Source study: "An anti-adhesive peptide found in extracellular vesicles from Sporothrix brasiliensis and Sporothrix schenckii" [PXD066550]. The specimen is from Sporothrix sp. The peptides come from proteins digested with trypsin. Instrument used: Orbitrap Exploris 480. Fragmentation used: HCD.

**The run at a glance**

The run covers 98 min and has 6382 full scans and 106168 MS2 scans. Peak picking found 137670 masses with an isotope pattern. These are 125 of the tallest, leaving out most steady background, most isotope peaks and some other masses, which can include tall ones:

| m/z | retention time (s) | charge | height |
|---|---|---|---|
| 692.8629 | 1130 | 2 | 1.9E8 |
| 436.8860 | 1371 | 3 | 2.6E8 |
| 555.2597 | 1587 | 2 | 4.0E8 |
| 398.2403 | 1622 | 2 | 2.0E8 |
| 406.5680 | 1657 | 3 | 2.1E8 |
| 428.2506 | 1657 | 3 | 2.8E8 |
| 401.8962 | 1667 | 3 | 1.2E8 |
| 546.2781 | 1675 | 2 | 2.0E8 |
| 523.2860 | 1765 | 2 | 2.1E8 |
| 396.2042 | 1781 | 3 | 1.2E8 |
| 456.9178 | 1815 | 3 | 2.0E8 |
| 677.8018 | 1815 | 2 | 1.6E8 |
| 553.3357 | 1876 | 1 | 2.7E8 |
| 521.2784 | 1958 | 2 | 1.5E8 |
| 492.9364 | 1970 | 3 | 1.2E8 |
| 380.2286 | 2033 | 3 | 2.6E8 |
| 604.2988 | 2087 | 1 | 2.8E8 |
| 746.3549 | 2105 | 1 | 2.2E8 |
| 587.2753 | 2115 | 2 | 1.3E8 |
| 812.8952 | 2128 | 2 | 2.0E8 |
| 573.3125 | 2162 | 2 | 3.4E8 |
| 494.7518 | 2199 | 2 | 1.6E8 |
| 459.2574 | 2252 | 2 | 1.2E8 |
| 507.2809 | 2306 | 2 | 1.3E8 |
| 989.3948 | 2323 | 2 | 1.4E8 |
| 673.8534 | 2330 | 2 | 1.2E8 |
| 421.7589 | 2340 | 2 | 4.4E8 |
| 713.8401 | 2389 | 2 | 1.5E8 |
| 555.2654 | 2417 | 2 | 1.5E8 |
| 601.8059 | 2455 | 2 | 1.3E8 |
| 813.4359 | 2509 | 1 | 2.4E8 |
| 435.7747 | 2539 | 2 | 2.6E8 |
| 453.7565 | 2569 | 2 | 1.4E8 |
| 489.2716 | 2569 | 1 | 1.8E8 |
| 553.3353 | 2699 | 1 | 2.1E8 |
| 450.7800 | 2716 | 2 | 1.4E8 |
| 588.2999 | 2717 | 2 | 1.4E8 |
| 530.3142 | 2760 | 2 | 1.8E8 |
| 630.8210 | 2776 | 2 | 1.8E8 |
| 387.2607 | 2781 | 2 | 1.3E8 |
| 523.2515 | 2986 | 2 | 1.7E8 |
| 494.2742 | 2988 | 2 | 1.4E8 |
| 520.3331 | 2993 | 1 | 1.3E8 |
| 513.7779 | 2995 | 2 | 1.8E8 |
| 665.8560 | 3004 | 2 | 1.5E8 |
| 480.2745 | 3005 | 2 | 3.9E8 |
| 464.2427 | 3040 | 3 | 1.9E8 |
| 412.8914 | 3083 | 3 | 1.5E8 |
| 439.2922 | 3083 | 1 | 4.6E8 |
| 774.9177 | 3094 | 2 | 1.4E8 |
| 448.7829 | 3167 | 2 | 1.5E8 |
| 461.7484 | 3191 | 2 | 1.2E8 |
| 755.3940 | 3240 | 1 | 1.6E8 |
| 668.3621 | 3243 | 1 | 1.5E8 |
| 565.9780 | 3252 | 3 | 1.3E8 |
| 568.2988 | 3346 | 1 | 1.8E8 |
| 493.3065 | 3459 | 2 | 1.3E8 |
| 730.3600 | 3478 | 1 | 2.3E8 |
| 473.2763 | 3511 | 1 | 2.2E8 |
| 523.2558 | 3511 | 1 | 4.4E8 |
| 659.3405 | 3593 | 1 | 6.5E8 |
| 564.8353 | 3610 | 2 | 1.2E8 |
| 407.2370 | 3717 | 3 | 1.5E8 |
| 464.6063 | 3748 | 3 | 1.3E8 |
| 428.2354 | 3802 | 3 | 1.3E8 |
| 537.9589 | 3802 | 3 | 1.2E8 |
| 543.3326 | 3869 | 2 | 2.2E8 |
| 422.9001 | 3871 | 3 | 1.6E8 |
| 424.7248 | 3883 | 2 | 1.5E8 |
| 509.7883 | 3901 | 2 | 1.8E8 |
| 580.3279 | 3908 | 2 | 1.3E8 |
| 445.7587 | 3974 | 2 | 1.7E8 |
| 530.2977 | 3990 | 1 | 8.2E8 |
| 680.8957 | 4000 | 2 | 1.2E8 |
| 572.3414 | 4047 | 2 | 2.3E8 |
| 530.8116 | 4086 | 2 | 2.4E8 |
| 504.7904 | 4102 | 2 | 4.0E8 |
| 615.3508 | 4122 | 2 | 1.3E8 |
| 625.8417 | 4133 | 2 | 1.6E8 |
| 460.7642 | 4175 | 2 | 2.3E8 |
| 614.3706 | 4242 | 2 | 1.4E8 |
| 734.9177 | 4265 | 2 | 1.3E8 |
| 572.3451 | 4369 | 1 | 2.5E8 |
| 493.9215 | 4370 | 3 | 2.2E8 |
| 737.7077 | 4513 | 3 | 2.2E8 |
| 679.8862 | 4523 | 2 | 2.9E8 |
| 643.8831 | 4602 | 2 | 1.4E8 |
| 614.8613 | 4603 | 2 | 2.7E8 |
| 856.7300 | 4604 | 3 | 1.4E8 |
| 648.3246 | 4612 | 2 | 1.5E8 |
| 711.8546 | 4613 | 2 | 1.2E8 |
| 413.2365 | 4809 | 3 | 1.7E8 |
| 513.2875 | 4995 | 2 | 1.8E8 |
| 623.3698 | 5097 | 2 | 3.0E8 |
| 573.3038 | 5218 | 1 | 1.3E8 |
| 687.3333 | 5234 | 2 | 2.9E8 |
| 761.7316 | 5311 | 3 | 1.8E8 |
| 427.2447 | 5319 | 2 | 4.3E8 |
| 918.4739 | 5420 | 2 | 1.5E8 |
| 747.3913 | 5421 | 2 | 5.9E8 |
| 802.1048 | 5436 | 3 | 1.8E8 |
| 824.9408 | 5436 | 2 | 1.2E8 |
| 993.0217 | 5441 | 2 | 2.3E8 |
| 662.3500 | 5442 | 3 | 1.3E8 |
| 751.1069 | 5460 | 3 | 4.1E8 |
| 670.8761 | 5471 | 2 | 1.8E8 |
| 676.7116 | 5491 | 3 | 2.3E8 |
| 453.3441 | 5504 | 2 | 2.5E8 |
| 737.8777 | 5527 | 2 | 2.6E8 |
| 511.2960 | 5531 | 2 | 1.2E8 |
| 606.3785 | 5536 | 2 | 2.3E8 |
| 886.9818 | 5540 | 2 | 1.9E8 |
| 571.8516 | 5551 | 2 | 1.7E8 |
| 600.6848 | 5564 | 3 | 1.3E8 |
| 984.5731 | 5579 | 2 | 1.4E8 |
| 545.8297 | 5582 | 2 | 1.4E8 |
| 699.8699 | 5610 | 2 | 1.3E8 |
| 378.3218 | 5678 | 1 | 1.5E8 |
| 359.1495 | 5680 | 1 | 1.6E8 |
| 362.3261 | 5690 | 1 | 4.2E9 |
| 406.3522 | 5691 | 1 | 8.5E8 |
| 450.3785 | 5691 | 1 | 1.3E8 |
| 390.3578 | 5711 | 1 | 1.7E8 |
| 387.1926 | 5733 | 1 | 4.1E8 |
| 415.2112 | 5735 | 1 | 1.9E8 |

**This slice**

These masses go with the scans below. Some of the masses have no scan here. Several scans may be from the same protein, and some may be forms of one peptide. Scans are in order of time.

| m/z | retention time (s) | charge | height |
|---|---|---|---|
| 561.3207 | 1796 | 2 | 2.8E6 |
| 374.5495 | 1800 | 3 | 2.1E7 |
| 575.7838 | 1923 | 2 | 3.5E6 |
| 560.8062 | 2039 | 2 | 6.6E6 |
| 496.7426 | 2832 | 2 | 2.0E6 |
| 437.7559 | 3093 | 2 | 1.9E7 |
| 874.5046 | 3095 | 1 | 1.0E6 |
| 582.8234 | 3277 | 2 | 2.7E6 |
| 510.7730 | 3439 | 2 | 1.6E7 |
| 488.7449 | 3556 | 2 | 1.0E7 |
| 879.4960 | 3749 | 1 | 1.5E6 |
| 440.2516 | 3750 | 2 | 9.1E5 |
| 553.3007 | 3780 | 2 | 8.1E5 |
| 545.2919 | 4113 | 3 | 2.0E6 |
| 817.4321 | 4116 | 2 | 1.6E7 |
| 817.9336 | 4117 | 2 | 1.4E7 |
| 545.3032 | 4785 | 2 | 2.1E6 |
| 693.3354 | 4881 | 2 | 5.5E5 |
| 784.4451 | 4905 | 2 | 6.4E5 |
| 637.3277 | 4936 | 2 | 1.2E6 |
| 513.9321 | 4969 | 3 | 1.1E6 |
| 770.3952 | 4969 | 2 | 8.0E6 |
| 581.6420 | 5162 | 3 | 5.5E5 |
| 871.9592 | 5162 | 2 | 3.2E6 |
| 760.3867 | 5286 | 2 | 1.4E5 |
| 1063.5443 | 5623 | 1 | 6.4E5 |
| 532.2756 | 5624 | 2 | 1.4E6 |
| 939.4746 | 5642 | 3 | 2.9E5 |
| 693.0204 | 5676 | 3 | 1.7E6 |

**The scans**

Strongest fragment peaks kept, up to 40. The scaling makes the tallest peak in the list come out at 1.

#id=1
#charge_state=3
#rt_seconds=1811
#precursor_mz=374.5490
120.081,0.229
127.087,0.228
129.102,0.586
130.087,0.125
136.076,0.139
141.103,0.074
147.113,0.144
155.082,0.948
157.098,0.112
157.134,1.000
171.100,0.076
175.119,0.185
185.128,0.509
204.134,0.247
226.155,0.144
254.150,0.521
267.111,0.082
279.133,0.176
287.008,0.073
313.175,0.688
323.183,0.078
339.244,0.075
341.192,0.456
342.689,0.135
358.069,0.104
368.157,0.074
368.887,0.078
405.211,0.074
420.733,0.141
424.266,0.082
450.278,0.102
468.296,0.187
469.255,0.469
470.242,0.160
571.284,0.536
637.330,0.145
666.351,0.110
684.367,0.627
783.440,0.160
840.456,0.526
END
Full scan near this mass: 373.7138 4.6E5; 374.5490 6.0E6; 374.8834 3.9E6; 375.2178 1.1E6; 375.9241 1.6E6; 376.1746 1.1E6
Leading candidate: IAPGVLTEHGK
Match probability: 99%
Peak annotations: 157.134 = a2+; 155.082 = internal-PG; 313.175 = y9+++; 684.367 = y6+; 129.102 = y1-H2O+; 571.284 = y5+; 840.456 = y8+; 254.150 = internal-PGV; 185.128 = b2+; 469.255 = y9++; 341.192 = y3+; 204.134 = y2+; 127.087 = internal-PG-CO; 470.242 = y4+; 783.440 = y7+; 147.113 = y1+; 420.733 = y8++; 342.689 = y6++; 130.087 = y1-NH3+; 157.098 = internal-GV; 666.351 = y6-H2O+; 267.111 = internal-EH; 323.183 = y3-H2O+; 171.100 = y3++; 368.157 = internal-TEH

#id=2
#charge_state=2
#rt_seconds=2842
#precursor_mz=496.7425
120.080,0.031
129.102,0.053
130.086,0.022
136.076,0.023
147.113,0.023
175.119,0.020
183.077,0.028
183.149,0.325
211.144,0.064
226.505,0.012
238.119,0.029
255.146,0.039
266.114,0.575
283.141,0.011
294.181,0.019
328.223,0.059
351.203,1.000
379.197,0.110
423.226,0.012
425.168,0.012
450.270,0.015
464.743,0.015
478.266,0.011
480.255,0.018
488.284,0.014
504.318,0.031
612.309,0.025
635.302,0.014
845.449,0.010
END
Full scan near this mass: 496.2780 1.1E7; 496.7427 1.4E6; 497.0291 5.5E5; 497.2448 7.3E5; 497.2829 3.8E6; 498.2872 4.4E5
Leading candidate: M[Oxidation]PEDPLFK
Match probability: 90%
Peak annotations: 129.102 = y1-H2O+; 120.080 = immonium F; 504.318 = y4+; 147.113 = y1+; 130.086 = y1-NH3+; 294.181 = y2+; 464.743 = parent-CH4SO++; 635.302 = b6-CH4SO+; 425.168 = b4-CH4SO+; 423.226 = y7++; 845.449 = y7+

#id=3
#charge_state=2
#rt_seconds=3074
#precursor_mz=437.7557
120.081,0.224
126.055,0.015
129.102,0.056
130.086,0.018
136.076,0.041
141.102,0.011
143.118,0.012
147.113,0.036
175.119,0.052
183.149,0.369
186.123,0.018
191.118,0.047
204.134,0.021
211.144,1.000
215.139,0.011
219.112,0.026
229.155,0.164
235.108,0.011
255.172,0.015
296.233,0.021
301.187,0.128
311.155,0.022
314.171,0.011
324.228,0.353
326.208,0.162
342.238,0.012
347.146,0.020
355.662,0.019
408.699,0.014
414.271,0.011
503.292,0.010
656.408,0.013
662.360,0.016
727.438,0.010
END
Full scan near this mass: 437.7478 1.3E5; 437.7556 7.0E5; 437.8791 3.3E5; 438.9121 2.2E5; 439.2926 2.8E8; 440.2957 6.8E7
Leading candidate: FAELLPGK
Match probability: 99%
Peak annotations: 120.081 = immonium F; 301.187 = y3+; 129.102 = y1-H2O+; 191.118 = a2+; 147.113 = y1+; 219.112 = b2+; 204.134 = y2+; 130.086 = y1-NH3+; 186.123 = y2-H2O+; 656.408 = y6+; 414.271 = y4+; 727.438 = y7+

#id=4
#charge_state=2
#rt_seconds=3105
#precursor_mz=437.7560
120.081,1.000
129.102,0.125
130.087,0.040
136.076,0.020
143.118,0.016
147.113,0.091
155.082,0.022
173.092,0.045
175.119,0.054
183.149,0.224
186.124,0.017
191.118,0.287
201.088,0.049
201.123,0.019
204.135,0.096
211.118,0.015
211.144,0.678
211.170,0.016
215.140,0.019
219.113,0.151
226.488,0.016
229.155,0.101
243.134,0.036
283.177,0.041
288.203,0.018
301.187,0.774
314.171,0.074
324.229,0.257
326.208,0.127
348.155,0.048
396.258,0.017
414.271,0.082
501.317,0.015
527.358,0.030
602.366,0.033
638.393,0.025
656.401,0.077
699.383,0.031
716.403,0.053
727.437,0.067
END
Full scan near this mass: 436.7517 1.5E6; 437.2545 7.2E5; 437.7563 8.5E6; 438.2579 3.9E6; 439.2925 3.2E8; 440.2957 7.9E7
Same precursor as scan 3. Shared peaks include that scan's b2+, y1+, y2+, y3+, y4+, y6+ and y7+.
Leading candidate: FAELLPGK
Match probability: 99%
Peak annotations: 120.081 = immonium F; 301.187 = y3+; 211.144 = internal-LP; 191.118 = a2+; 324.229 = internal-LLP; 183.149 = internal-LP-CO; 219.113 = b2+; 129.102 = y1-H2O+; 204.135 = y2+; 147.113 = y1+; 414.271 = y4+; 656.401 = y6+; 314.171 = internal-AEL; 727.437 = y7+; 201.088 = internal-AE; 348.155 = b3+; 173.092 = internal-AE-CO; 283.177 = y3-H2O+; 130.087 = y1-NH3+; 243.134 = internal-EL; 527.358 = y5+; 638.393 = y6-H2O+; 155.082 = internal-PG; 215.140 = internal-EL-CO; 186.124 = y2-H2O+; 396.258 = y4-H2O+

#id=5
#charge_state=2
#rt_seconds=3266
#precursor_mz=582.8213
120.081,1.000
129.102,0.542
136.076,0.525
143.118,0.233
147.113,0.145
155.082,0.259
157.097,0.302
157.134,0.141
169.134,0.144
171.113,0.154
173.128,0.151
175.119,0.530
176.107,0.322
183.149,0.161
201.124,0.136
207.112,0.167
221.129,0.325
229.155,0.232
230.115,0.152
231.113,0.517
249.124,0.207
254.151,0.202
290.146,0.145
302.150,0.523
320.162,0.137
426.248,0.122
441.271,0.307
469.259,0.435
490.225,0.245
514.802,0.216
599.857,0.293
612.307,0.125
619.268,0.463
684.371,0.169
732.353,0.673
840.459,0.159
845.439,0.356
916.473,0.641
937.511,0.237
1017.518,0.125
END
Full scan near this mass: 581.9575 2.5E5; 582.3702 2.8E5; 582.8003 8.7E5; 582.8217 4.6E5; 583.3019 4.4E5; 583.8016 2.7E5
Compared with scan 1, the neutral mass is about 43.00 Da heavier. Shared peaks include that scan's y1+, y6+, y8+ and y9++.
Leading candidate: [Carbamyl]-IAPGVLTEHGK
Match probability: 85%
Peak annotations: 129.102 = a1+; 469.259 = y9++; 157.097 = b1+; 937.511 = y9+; 684.371 = y6+; 840.459 = y8+; 147.113 = y1+

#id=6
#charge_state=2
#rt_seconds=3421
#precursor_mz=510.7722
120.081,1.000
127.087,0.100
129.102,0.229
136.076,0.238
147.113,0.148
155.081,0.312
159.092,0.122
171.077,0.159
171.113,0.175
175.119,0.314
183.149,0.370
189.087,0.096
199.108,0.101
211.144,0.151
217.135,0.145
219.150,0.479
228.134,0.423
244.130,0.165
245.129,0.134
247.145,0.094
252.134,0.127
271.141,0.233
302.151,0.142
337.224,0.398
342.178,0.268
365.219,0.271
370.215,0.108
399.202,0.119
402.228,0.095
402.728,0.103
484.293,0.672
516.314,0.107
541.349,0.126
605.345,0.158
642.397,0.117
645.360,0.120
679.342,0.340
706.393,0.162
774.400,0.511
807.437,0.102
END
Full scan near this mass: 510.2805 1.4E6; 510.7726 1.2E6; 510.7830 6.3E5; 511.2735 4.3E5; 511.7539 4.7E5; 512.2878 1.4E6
Leading candidate: FVEELIDR
Match probability: 98%
Peak annotations: 120.081 = immonium F; 774.400 = y6+; 219.150 = a2+; 175.119 = y1+; 645.360 = y5+; 516.314 = y4+; 247.145 = b2+

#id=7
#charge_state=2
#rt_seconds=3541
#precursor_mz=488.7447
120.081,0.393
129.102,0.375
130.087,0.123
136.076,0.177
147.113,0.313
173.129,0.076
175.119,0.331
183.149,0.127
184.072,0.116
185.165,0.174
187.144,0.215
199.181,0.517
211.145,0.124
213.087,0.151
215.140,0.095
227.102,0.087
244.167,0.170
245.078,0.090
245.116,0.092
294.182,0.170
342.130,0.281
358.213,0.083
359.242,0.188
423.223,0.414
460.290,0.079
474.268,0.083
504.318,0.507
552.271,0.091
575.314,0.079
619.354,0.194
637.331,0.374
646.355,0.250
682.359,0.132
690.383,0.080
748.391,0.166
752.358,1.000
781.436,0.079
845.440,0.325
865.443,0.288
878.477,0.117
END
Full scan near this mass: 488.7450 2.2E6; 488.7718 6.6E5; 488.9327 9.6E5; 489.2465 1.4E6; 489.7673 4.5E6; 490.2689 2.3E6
Against scan 2, the neutral mass is about 16.00 Da lighter. The peaks in common include scan 2's y1+, y2+, y4+, y7+ and y7++.
Leading candidate: MPEDPLFK
Match probability: 99%
Peak annotations: 504.318 = y4+; 423.223 = y7++; 120.081 = immonium F; 129.102 = y1-H2O+; 845.440 = y7+; 147.113 = y1+; 342.130 = internal-PED; 294.182 = y2+; 748.391 = y6+; 130.087 = y1-NH3+; 358.213 = internal-PLF

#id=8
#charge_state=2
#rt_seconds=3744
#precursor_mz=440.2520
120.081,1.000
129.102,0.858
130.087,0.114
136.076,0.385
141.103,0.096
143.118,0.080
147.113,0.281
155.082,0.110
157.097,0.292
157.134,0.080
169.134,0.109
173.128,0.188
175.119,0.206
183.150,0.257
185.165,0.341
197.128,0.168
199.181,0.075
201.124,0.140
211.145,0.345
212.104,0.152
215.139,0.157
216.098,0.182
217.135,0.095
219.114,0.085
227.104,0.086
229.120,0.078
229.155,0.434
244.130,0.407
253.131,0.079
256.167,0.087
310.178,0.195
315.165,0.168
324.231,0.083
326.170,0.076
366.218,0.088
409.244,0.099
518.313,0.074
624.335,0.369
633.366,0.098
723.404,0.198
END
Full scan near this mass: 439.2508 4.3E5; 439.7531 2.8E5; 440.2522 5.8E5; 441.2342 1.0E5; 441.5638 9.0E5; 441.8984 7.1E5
Leading candidate: [Carbamyl]-LVSQVYK
Match probability: 85%
Peak annotations: 129.102 = a1+; 136.076 = immonium Y; 624.335 = y5+; 157.097 = b1+; 147.113 = y1+; 723.404 = y6+; 310.178 = y2+; 315.165 = internal-VSQ; 130.087 = y1-NH3+; 409.244 = y3+; 256.167 = b2+

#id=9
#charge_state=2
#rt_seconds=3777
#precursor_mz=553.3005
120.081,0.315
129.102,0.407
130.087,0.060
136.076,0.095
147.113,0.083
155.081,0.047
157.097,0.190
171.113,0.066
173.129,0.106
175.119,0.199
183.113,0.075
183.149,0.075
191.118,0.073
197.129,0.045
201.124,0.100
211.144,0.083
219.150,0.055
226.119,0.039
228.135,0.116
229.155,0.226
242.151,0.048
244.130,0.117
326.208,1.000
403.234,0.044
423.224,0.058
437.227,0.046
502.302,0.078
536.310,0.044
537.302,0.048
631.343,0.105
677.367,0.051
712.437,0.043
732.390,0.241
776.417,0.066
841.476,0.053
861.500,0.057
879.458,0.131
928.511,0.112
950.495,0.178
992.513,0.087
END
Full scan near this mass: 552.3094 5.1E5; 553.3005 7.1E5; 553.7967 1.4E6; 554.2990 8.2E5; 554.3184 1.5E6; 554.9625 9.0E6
Leading candidate: ISEVM[Oxidation]ELLR
Match probability: 90%
Peak annotations: 175.119 = y1+; 928.511 = y8-CH4SO+; 173.129 = a2+; 201.124 = b2+; 992.513 = y8+; 183.113 = b2-H2O+; 841.476 = y7-CH4SO+; 677.367 = y5+; 712.437 = y6-CH4SO+

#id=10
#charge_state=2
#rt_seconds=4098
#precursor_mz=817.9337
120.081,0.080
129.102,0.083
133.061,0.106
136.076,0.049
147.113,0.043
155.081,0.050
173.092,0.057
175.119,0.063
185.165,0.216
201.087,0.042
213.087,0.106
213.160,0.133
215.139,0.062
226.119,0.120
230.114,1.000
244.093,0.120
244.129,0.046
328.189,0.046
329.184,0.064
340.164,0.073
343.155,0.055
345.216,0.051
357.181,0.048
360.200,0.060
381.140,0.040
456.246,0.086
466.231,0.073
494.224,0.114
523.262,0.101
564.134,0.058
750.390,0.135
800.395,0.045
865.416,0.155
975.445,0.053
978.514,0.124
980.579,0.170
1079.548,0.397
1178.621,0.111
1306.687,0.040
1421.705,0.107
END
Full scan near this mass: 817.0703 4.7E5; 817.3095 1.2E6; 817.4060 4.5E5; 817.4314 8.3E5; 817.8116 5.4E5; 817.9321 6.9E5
Leading candidate: VIDQVTLDQVYGGAR picked at isotope +1
Match probability: 99%
Peak annotations: 1079.548 = y10+; 185.165 = a2+; 865.416 = y8+; 750.390 = y7+; 213.160 = b2+; 978.514 = y9+; 1178.621 = y11+; 1421.705 = y13+; 523.262 = y5+; 456.246 = b4+; 329.184 = internal-QVT; 175.119 = y1+; 360.200 = y4+; 136.076 = immonium Y; 357.181 = internal-IDQ; 328.189 = b3+; 1306.687 = y12+

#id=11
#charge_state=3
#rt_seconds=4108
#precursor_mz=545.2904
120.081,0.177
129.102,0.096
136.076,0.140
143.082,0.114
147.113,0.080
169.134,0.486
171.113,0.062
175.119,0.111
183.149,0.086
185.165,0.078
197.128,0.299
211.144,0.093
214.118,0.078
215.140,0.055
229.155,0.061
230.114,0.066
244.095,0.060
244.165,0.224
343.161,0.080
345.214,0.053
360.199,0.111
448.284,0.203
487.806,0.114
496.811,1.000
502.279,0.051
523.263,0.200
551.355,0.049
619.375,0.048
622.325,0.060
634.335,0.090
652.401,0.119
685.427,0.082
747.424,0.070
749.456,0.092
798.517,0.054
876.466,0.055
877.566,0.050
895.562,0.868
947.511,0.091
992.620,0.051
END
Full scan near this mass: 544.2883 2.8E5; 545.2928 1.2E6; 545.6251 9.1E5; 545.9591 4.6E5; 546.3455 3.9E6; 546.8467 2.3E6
Leading candidate: VIDQVTLDQVYGGAR
Match probability: 90%
Peak annotations: 523.263 = y5+; 136.076 = immonium Y; 175.119 = y1+; 360.199 = y4+; 185.165 = a2+; 622.325 = y6+

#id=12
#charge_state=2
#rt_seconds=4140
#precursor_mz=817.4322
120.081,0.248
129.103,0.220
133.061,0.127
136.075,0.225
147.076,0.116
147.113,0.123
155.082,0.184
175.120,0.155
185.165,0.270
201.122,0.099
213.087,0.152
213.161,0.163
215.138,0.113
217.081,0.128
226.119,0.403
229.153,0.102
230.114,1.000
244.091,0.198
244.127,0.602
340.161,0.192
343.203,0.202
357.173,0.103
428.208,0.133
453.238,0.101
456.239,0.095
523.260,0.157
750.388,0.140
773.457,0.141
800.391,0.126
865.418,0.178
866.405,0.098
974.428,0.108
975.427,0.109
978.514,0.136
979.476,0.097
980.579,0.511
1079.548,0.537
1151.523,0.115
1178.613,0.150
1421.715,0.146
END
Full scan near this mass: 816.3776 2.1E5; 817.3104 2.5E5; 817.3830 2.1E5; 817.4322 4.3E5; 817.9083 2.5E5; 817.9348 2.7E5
Leading candidate: VIDQVTLDQVYGGAR
Match probability: 99%
Peak annotations: 1079.548 = y10+; 185.165 = a2+; 136.075 = immonium Y; 865.418 = y8+; 213.161 = b2+; 523.260 = y5+; 175.120 = y1+; 1178.613 = y11+; 1421.715 = y13+; 750.388 = y7+; 978.514 = y9+; 456.239 = b4+

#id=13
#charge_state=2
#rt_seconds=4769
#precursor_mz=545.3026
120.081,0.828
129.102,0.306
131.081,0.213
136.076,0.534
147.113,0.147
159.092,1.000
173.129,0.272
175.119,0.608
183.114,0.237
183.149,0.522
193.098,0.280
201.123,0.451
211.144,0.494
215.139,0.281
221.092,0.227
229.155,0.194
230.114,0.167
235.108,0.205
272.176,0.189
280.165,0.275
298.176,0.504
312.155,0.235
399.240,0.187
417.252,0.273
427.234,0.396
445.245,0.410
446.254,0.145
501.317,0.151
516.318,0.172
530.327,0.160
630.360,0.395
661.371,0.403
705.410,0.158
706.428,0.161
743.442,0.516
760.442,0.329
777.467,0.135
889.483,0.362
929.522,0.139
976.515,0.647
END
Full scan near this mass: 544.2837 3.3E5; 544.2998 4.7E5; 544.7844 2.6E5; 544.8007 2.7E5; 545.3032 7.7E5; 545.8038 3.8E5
Against scan 9, this peptide measures about 16.00 Da lighter. Recurring here: scan 9's b2+ and y1+. Moved by the same mass: that scan's y5+ to 661.371, y8+ to 976.515.
Leading candidate: ISEVMELLR
Match probability: 99%
Peak annotations: 976.515 = y8+; 175.119 = y1+; 201.123 = b2+; 445.245 = y7++; 661.371 = y5+; 889.483 = y7+; 760.442 = y6+; 173.129 = a2+; 183.114 = b2-H2O+; 312.155 = b3-H2O+; 530.327 = y4+

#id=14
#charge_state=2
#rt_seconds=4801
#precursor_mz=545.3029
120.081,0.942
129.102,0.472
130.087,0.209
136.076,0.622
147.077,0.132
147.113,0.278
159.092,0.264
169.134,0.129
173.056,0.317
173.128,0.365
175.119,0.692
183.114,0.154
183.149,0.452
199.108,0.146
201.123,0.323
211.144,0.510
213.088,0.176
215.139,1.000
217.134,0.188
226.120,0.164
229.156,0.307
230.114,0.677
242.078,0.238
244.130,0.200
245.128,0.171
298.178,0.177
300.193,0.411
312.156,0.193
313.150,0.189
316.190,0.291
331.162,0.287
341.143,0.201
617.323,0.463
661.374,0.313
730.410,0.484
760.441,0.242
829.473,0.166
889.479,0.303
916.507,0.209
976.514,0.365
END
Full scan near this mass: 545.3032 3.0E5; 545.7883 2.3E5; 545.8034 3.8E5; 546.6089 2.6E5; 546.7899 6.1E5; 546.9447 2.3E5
Same precursor as scan 13. Recurring here: scan 13's b2+, y1+, y5+, y6+, y7+ and y8+.
Leading candidate: ISEVMELLR
Match probability: 99%
Peak annotations: 175.119 = y1+; 173.128 = a2+; 976.514 = y8+; 201.123 = b2+; 661.374 = y5+; 889.479 = y7+; 760.441 = y6+; 312.156 = b3-H2O+; 183.114 = b2-H2O+

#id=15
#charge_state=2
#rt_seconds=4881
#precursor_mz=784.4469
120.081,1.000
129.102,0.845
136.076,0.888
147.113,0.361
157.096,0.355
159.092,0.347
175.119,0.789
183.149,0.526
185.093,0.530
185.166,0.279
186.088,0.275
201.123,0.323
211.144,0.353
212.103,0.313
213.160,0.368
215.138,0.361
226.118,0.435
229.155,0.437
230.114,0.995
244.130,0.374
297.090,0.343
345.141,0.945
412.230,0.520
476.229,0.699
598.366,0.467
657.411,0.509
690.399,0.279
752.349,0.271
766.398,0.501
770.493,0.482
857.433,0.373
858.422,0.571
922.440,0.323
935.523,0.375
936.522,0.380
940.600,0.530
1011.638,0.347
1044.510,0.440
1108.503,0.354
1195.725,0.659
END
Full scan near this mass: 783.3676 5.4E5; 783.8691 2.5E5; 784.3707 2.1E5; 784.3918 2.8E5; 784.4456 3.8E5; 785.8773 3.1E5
Leading candidate: STPSPSAGLIAAVQLR
Match probability: 90%
Peak annotations: 175.119 = y1+; 1195.725 = y12+; 940.600 = y9+; 657.411 = y6+; 770.493 = y7+; 598.366 = y12++; 1011.638 = y10+

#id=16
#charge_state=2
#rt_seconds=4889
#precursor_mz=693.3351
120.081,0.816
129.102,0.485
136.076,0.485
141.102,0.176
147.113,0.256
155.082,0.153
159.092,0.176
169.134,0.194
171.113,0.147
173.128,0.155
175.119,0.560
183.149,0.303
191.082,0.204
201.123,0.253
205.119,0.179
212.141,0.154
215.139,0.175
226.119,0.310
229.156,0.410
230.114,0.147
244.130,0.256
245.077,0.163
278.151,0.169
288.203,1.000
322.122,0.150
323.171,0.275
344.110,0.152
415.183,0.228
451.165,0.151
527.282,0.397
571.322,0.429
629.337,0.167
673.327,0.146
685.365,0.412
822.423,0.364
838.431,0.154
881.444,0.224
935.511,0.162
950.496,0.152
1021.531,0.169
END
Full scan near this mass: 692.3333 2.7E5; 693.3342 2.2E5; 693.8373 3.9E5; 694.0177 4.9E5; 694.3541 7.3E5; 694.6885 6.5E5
Leading candidate: [Carbamyl]-FMELHNPADLR
Match probability: 45%
Other contenders: [Carbamyl]-FMEIHNPADLR (45%)
Peak annotations for the leading candidate: 288.203 = y2+; 120.081 = immonium F; 175.119 = y1+; 571.322 = y5+; 685.365 = y6+; 822.423 = y7+; 191.082 = b1+; 935.511 = y8+; 451.165 = b3+; 322.122 = b2+

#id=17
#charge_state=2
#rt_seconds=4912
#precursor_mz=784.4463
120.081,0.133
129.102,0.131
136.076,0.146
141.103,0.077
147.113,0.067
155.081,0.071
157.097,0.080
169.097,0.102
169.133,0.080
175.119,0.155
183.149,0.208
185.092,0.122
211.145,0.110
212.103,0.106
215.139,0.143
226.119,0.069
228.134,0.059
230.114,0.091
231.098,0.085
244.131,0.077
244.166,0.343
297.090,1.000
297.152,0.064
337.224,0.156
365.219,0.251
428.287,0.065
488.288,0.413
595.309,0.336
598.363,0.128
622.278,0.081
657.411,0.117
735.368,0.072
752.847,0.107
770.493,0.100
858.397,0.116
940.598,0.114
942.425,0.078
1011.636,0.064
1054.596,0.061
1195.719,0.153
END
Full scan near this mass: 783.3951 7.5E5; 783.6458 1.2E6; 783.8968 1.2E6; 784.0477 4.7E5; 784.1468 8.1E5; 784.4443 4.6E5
The same precursor as scan 15. Shared peaks include scan 15's y1+, y6+, y7+, y9+, y10+, y12+ and y12++.
Leading candidate: STPSPSAGLIAAVQLR
Match probability: 90%
Peak annotations: 175.119 = y1+; 1195.719 = y12+; 598.363 = y12++; 657.411 = y6+; 940.598 = y9+; 770.493 = y7+; 1011.636 = y10+

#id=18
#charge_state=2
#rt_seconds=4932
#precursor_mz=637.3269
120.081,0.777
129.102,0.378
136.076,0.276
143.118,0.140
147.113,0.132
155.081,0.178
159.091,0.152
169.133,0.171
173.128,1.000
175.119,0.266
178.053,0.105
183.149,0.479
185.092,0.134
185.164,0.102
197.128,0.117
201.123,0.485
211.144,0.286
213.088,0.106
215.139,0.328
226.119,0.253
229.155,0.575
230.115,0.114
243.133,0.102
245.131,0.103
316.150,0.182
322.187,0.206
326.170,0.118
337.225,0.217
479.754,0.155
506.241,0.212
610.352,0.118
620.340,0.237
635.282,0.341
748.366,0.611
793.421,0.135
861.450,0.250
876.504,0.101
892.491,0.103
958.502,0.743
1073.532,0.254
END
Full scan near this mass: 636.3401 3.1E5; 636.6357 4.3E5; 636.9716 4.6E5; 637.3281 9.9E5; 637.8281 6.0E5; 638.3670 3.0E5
Leading candidate: SLDPLLEEAMR
Match probability: 99%
Peak annotations: 173.128 = a2+; 958.502 = y8+; 748.366 = y6+; 201.123 = b2+; 183.149 = internal-PL-CO; 635.282 = y5+; 215.139 = internal-LE-CO; 211.144 = internal-PL; 175.119 = y1+; 1073.532 = y9+; 861.450 = y7+; 506.241 = y4+; 316.150 = b3+; 479.754 = y8++; 185.092 = internal-DP-CO; 326.170 = internal-LDP; 213.088 = internal-DP; 243.133 = internal-LE

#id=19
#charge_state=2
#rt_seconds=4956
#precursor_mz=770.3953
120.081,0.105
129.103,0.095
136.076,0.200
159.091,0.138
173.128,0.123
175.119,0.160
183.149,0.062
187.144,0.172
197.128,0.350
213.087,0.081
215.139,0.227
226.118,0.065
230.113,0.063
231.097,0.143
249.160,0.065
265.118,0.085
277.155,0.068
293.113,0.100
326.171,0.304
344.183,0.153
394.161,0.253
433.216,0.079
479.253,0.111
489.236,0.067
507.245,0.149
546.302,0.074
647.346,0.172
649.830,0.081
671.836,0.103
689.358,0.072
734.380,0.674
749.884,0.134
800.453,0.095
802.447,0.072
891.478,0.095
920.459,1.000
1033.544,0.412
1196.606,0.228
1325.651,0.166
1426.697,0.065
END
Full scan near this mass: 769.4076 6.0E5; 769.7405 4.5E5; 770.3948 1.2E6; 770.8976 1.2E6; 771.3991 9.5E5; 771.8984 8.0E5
Leading candidate: ITEYLWSTLNSGR
Match probability: 99%
Peak annotations: 920.459 = y8+; 734.380 = y7+; 1033.544 = y9+; 197.128 = b2-H2O+; 326.171 = b3-H2O+; 394.161 = internal-TEY; 1196.606 = y10+; 215.139 = b2+; 136.076 = immonium Y; 647.346 = y6+; 187.144 = a2+; 1325.651 = y11+; 175.119 = y1+; 344.183 = b3+; 507.245 = b4+; 231.097 = internal-TE; 159.091 = immonium W; 479.253 = a4+; 293.113 = internal-EY; 265.118 = internal-EY-CO; 213.087 = internal-TE-H2O; 433.216 = y4+; 546.302 = y5+; 277.155 = internal-YL; 489.236 = b4-H2O+; 1426.697 = y12+; 249.160 = internal-YL-CO

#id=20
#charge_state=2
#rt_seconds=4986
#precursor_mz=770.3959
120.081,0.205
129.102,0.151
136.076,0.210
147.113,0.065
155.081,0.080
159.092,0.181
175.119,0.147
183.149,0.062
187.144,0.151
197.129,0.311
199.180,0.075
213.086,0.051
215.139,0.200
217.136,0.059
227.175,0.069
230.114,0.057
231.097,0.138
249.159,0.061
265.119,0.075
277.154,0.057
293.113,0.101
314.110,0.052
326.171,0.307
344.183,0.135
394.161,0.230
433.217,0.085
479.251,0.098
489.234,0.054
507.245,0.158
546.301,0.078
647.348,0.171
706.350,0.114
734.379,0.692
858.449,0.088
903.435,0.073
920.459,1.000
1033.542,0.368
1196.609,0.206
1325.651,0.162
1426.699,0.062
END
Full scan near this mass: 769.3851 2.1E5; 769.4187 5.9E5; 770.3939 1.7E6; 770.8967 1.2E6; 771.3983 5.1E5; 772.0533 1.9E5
The same precursor as scan 19. Recurring here: scan 19's y5+, y6+, y7+, y8+, y9+, y10+, y11+ and y12+.
Leading candidate: ITEYLWSTLNSGR
Match probability: 99%
Peak annotations: 920.459 = y8+; 734.379 = y7+; 1033.542 = y9+; 197.129 = b2-H2O+; 326.171 = b3-H2O+; 394.161 = internal-TEY; 136.076 = immonium Y; 1196.609 = y10+; 215.139 = b2+; 159.092 = immonium W; 647.348 = y6+; 1325.651 = y11+; 507.245 = b4+; 187.144 = a2+; 175.119 = y1+; 231.097 = internal-TE; 344.183 = b3+; 293.113 = internal-EY; 479.251 = a4+; 433.217 = y4+; 546.301 = y5+; 265.119 = internal-EY-CO; 903.435 = y8-NH3+; 1426.699 = y12+; 249.159 = internal-YL-CO; 277.154 = internal-YL; 489.234 = b4-H2O+; 213.086 = internal-TE-H2O

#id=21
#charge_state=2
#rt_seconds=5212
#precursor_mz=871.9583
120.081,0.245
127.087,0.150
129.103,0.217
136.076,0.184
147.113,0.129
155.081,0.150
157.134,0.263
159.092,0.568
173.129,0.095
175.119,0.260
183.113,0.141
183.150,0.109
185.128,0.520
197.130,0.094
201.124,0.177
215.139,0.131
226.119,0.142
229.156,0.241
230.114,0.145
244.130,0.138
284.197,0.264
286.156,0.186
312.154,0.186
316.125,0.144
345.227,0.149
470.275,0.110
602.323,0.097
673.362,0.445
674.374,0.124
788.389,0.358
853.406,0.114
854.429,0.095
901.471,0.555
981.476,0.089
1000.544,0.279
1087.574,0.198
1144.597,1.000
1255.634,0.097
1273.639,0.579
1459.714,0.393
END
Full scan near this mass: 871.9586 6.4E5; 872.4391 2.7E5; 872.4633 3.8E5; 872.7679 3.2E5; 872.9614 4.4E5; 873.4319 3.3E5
Leading candidate: ALVWEGSVLDAQEGIR
Match probability: 99%
Peak annotations: 1144.597 = y11+; 1273.639 = y12+; 159.092 = immonium W; 901.471 = y8+; 185.128 = b2+; 673.362 = y6+; 1459.714 = y13+; 788.389 = y7+; 1000.544 = y9+; 284.197 = b3+; 157.134 = a2+; 175.119 = y1+; 1087.574 = y10+; 286.156 = internal-VW; 345.227 = y3+; 226.119 = internal-GSV-H2O; 244.130 = internal-GSV; 470.275 = b4+; 602.323 = y5+; 1255.634 = y12-H2O+

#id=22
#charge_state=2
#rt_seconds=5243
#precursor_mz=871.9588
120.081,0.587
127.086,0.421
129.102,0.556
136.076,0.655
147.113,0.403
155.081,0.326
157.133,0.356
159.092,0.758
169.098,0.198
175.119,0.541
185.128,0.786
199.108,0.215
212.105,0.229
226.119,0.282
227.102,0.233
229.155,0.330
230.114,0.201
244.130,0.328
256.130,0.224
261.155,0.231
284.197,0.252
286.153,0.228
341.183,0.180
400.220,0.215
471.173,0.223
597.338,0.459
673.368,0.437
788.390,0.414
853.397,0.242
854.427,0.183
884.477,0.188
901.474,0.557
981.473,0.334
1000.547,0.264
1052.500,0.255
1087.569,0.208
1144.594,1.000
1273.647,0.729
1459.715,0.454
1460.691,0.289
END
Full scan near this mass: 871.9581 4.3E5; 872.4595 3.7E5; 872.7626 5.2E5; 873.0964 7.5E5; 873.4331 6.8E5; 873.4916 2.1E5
The same precursor as scan 21. The peaks in common include that scan's y6+, y7+, y8+, y9+, y10+, y11+, y12+ and y13+.
Leading candidate: ALVWEGSVLDAQEGIR
Match probability: 99%
Peak annotations: 1144.594 = y11+; 185.128 = b2+; 159.092 = immonium W; 1273.647 = y12+; 901.474 = y8+; 175.119 = y1+; 1459.715 = y13+; 673.368 = y6+; 788.390 = y7+; 157.133 = a2+; 244.130 = internal-GSV; 226.119 = internal-GSV-H2O; 1000.547 = y9+; 284.197 = b3+; 286.153 = internal-VW; 1087.569 = y10+

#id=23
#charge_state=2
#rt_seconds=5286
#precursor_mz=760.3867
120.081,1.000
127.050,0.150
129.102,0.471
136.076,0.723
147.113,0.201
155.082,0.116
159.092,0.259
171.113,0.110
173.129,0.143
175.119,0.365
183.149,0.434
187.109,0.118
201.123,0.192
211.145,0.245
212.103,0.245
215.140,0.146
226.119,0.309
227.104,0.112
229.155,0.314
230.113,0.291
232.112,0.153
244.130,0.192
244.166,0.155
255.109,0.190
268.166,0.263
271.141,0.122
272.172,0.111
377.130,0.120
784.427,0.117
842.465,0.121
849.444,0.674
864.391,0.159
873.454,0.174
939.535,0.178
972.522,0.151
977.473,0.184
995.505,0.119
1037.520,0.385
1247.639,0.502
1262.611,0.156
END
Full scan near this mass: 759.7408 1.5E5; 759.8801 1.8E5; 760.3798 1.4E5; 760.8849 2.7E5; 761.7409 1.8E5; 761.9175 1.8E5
Leading candidate: [Carbamyl]-TQPLGMPESFTIR
Match probability: 40%
Peak annotations: 120.081 = immonium F; 849.444 = y7+; 1247.639 = y11+; 1037.520 = y9+; 175.119 = y1+; 268.166 = internal-PLG; 255.109 = b2-H2O+

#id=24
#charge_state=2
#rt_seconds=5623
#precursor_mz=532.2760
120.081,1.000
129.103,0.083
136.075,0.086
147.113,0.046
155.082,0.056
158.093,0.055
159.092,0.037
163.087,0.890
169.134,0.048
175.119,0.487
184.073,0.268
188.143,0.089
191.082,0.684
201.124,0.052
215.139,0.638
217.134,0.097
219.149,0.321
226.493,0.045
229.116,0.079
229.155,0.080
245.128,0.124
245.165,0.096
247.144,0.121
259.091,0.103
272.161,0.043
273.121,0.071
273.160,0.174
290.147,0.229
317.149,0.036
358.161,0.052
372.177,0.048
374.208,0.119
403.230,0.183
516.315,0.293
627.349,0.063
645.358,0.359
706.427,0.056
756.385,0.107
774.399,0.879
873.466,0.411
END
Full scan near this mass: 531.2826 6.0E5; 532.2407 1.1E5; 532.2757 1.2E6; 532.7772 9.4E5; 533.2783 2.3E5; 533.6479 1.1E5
Compared with scan 6, the neutral mass is about 43.01 Da heavier. The peaks in common include that scan's y1+, y4+ and y5+. Moved by the same mass: scan 6's b2+ to 290.147.
Leading candidate: [Carbamyl]-FVEELIDR
Match probability: 90%
Peak annotations: 120.081 = immonium F; 163.087 = a1+; 774.399 = b6+; 191.082 = b1+; 175.119 = y1+; 873.466 = y7+; 645.358 = y5+; 516.315 = y4+; 290.147 = b2+; 403.230 = y3+; 756.385 = b6-H2O+; 259.091 = internal-EE; 273.121 = y2-NH3+; 627.349 = y5-H2O+; 158.093 = y1-NH3+; 358.161 = internal-VEE; 372.177 = internal-EEL

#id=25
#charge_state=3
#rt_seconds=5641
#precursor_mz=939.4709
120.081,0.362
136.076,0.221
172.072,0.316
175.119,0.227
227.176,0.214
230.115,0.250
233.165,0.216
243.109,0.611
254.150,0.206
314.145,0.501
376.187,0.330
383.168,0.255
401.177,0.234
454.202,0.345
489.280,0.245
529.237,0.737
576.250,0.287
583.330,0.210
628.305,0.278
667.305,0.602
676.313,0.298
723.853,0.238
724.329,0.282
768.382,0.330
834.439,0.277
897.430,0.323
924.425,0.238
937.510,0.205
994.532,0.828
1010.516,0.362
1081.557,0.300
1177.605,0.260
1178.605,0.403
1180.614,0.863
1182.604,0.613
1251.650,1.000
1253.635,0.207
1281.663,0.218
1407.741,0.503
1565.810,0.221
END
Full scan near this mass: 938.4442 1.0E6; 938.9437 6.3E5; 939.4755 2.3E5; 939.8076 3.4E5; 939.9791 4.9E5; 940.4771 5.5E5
Leading candidate: C[Carbamidomethyl]PTDLHPMAQLSLAVTALEQTSSFAK
Match probability: 90%
Peak annotations: 1182.604 = y11+; 667.305 = b12-H2O++; 120.081 = immonium F; 1010.516 = y9+; 768.382 = y7+; 376.187 = y7-NH3++; 897.430 = y8+; 1081.557 = y10+; 676.313 = b12++; 576.250 = b10++; 724.329 = b13-NH3++; 723.853 = b13-H2O++; 1281.663 = y12+

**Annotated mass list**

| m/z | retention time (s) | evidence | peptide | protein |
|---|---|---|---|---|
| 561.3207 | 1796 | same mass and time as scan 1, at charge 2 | IAPGVLTEHGK | CIT1 |
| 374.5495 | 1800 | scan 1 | IAPGVLTEHGK | CIT1 |
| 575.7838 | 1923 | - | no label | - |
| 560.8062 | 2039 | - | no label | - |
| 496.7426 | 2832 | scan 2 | M[Oxidation]PEDPLFK | CIT1 |
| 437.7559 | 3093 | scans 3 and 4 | FAELLPGK | CIT1 |
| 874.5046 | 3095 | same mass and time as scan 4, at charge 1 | FAELLPGK | CIT1 |
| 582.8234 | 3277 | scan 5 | [Carbamyl]-IAPGVLTEHGK | CIT1 |
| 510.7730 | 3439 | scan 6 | FVEELIDR | CIT1 |
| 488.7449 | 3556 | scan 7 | MPEDPLFK | CIT1 |
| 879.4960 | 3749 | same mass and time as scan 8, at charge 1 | [Carbamyl]-LVSQVYK | CIT1 |
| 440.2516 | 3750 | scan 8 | [Carbamyl]-LVSQVYK | CIT1 |
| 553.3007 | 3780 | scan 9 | ISEVM[Oxidation]ELLR | VPS9 domain-containing protein (A0ABP0AJQ9) |
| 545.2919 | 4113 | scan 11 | VIDQVTLDQVYGGAR | CIT1 |
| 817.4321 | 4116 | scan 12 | VIDQVTLDQVYGGAR | CIT1 |
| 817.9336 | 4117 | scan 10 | VIDQVTLDQVYGGAR picked at isotope +1 | CIT1 |
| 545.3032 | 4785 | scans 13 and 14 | ISEVMELLR | VPS9 domain-containing protein (A0ABP0AJQ9) |
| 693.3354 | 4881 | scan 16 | [Carbamyl]-FMELHNPADLR (I or L uncertain) | VPS9 domain-containing protein (A0ABP0AJQ9) |
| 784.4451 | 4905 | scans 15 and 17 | STPSPSAGLIAAVQLR | VPS9 domain-containing protein (A0ABP0AJQ9) |
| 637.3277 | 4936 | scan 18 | SLDPLLEEAMR | GDA1 |
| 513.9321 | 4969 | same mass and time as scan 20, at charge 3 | ITEYLWSTLNSGR | CIT1 |
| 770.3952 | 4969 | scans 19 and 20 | ITEYLWSTLNSGR | CIT1 |
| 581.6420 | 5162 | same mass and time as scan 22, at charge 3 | ALVWEGSVLDAQEGIR | CIT1 |
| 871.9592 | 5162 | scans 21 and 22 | ALVWEGSVLDAQEGIR | CIT1 |
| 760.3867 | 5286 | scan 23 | [Carbamyl]-TQPLGMPESFTIR (only a guess) | GDA1, if the peptide is right |
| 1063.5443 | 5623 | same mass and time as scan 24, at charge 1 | [Carbamyl]-FVEELIDR | CIT1 |
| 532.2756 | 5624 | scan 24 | [Carbamyl]-FVEELIDR | CIT1 |
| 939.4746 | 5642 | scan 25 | C[Carbamidomethyl]PTDLHPMAQLSLAVTALEQTSSFAK | CIT1 |
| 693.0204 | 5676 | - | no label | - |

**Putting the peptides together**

- Scans 1, 2, 3, 4, 5, 6, 7, 8, 10, 11, 12, 19, 20, 21, 22, 24 and 25: 9 peptides of Citrate synthase (CIT1, A0ABP0CKD0, Sporothrix eucalyptigena). These scans cover residues 45-52, 67-81, 85-100, 158-191, 336-348 and 376-401 of its 472 residues.
- Scans 9, 13, 14, 15, 16 and 17: 3 peptides of VPS9 domain-containing protein (SEUCBS140593_000019, A0ABP0AJQ9, Sporothrix eucalyptigena). These scans cover residues 481-496 and 766-785 of its 802 residues.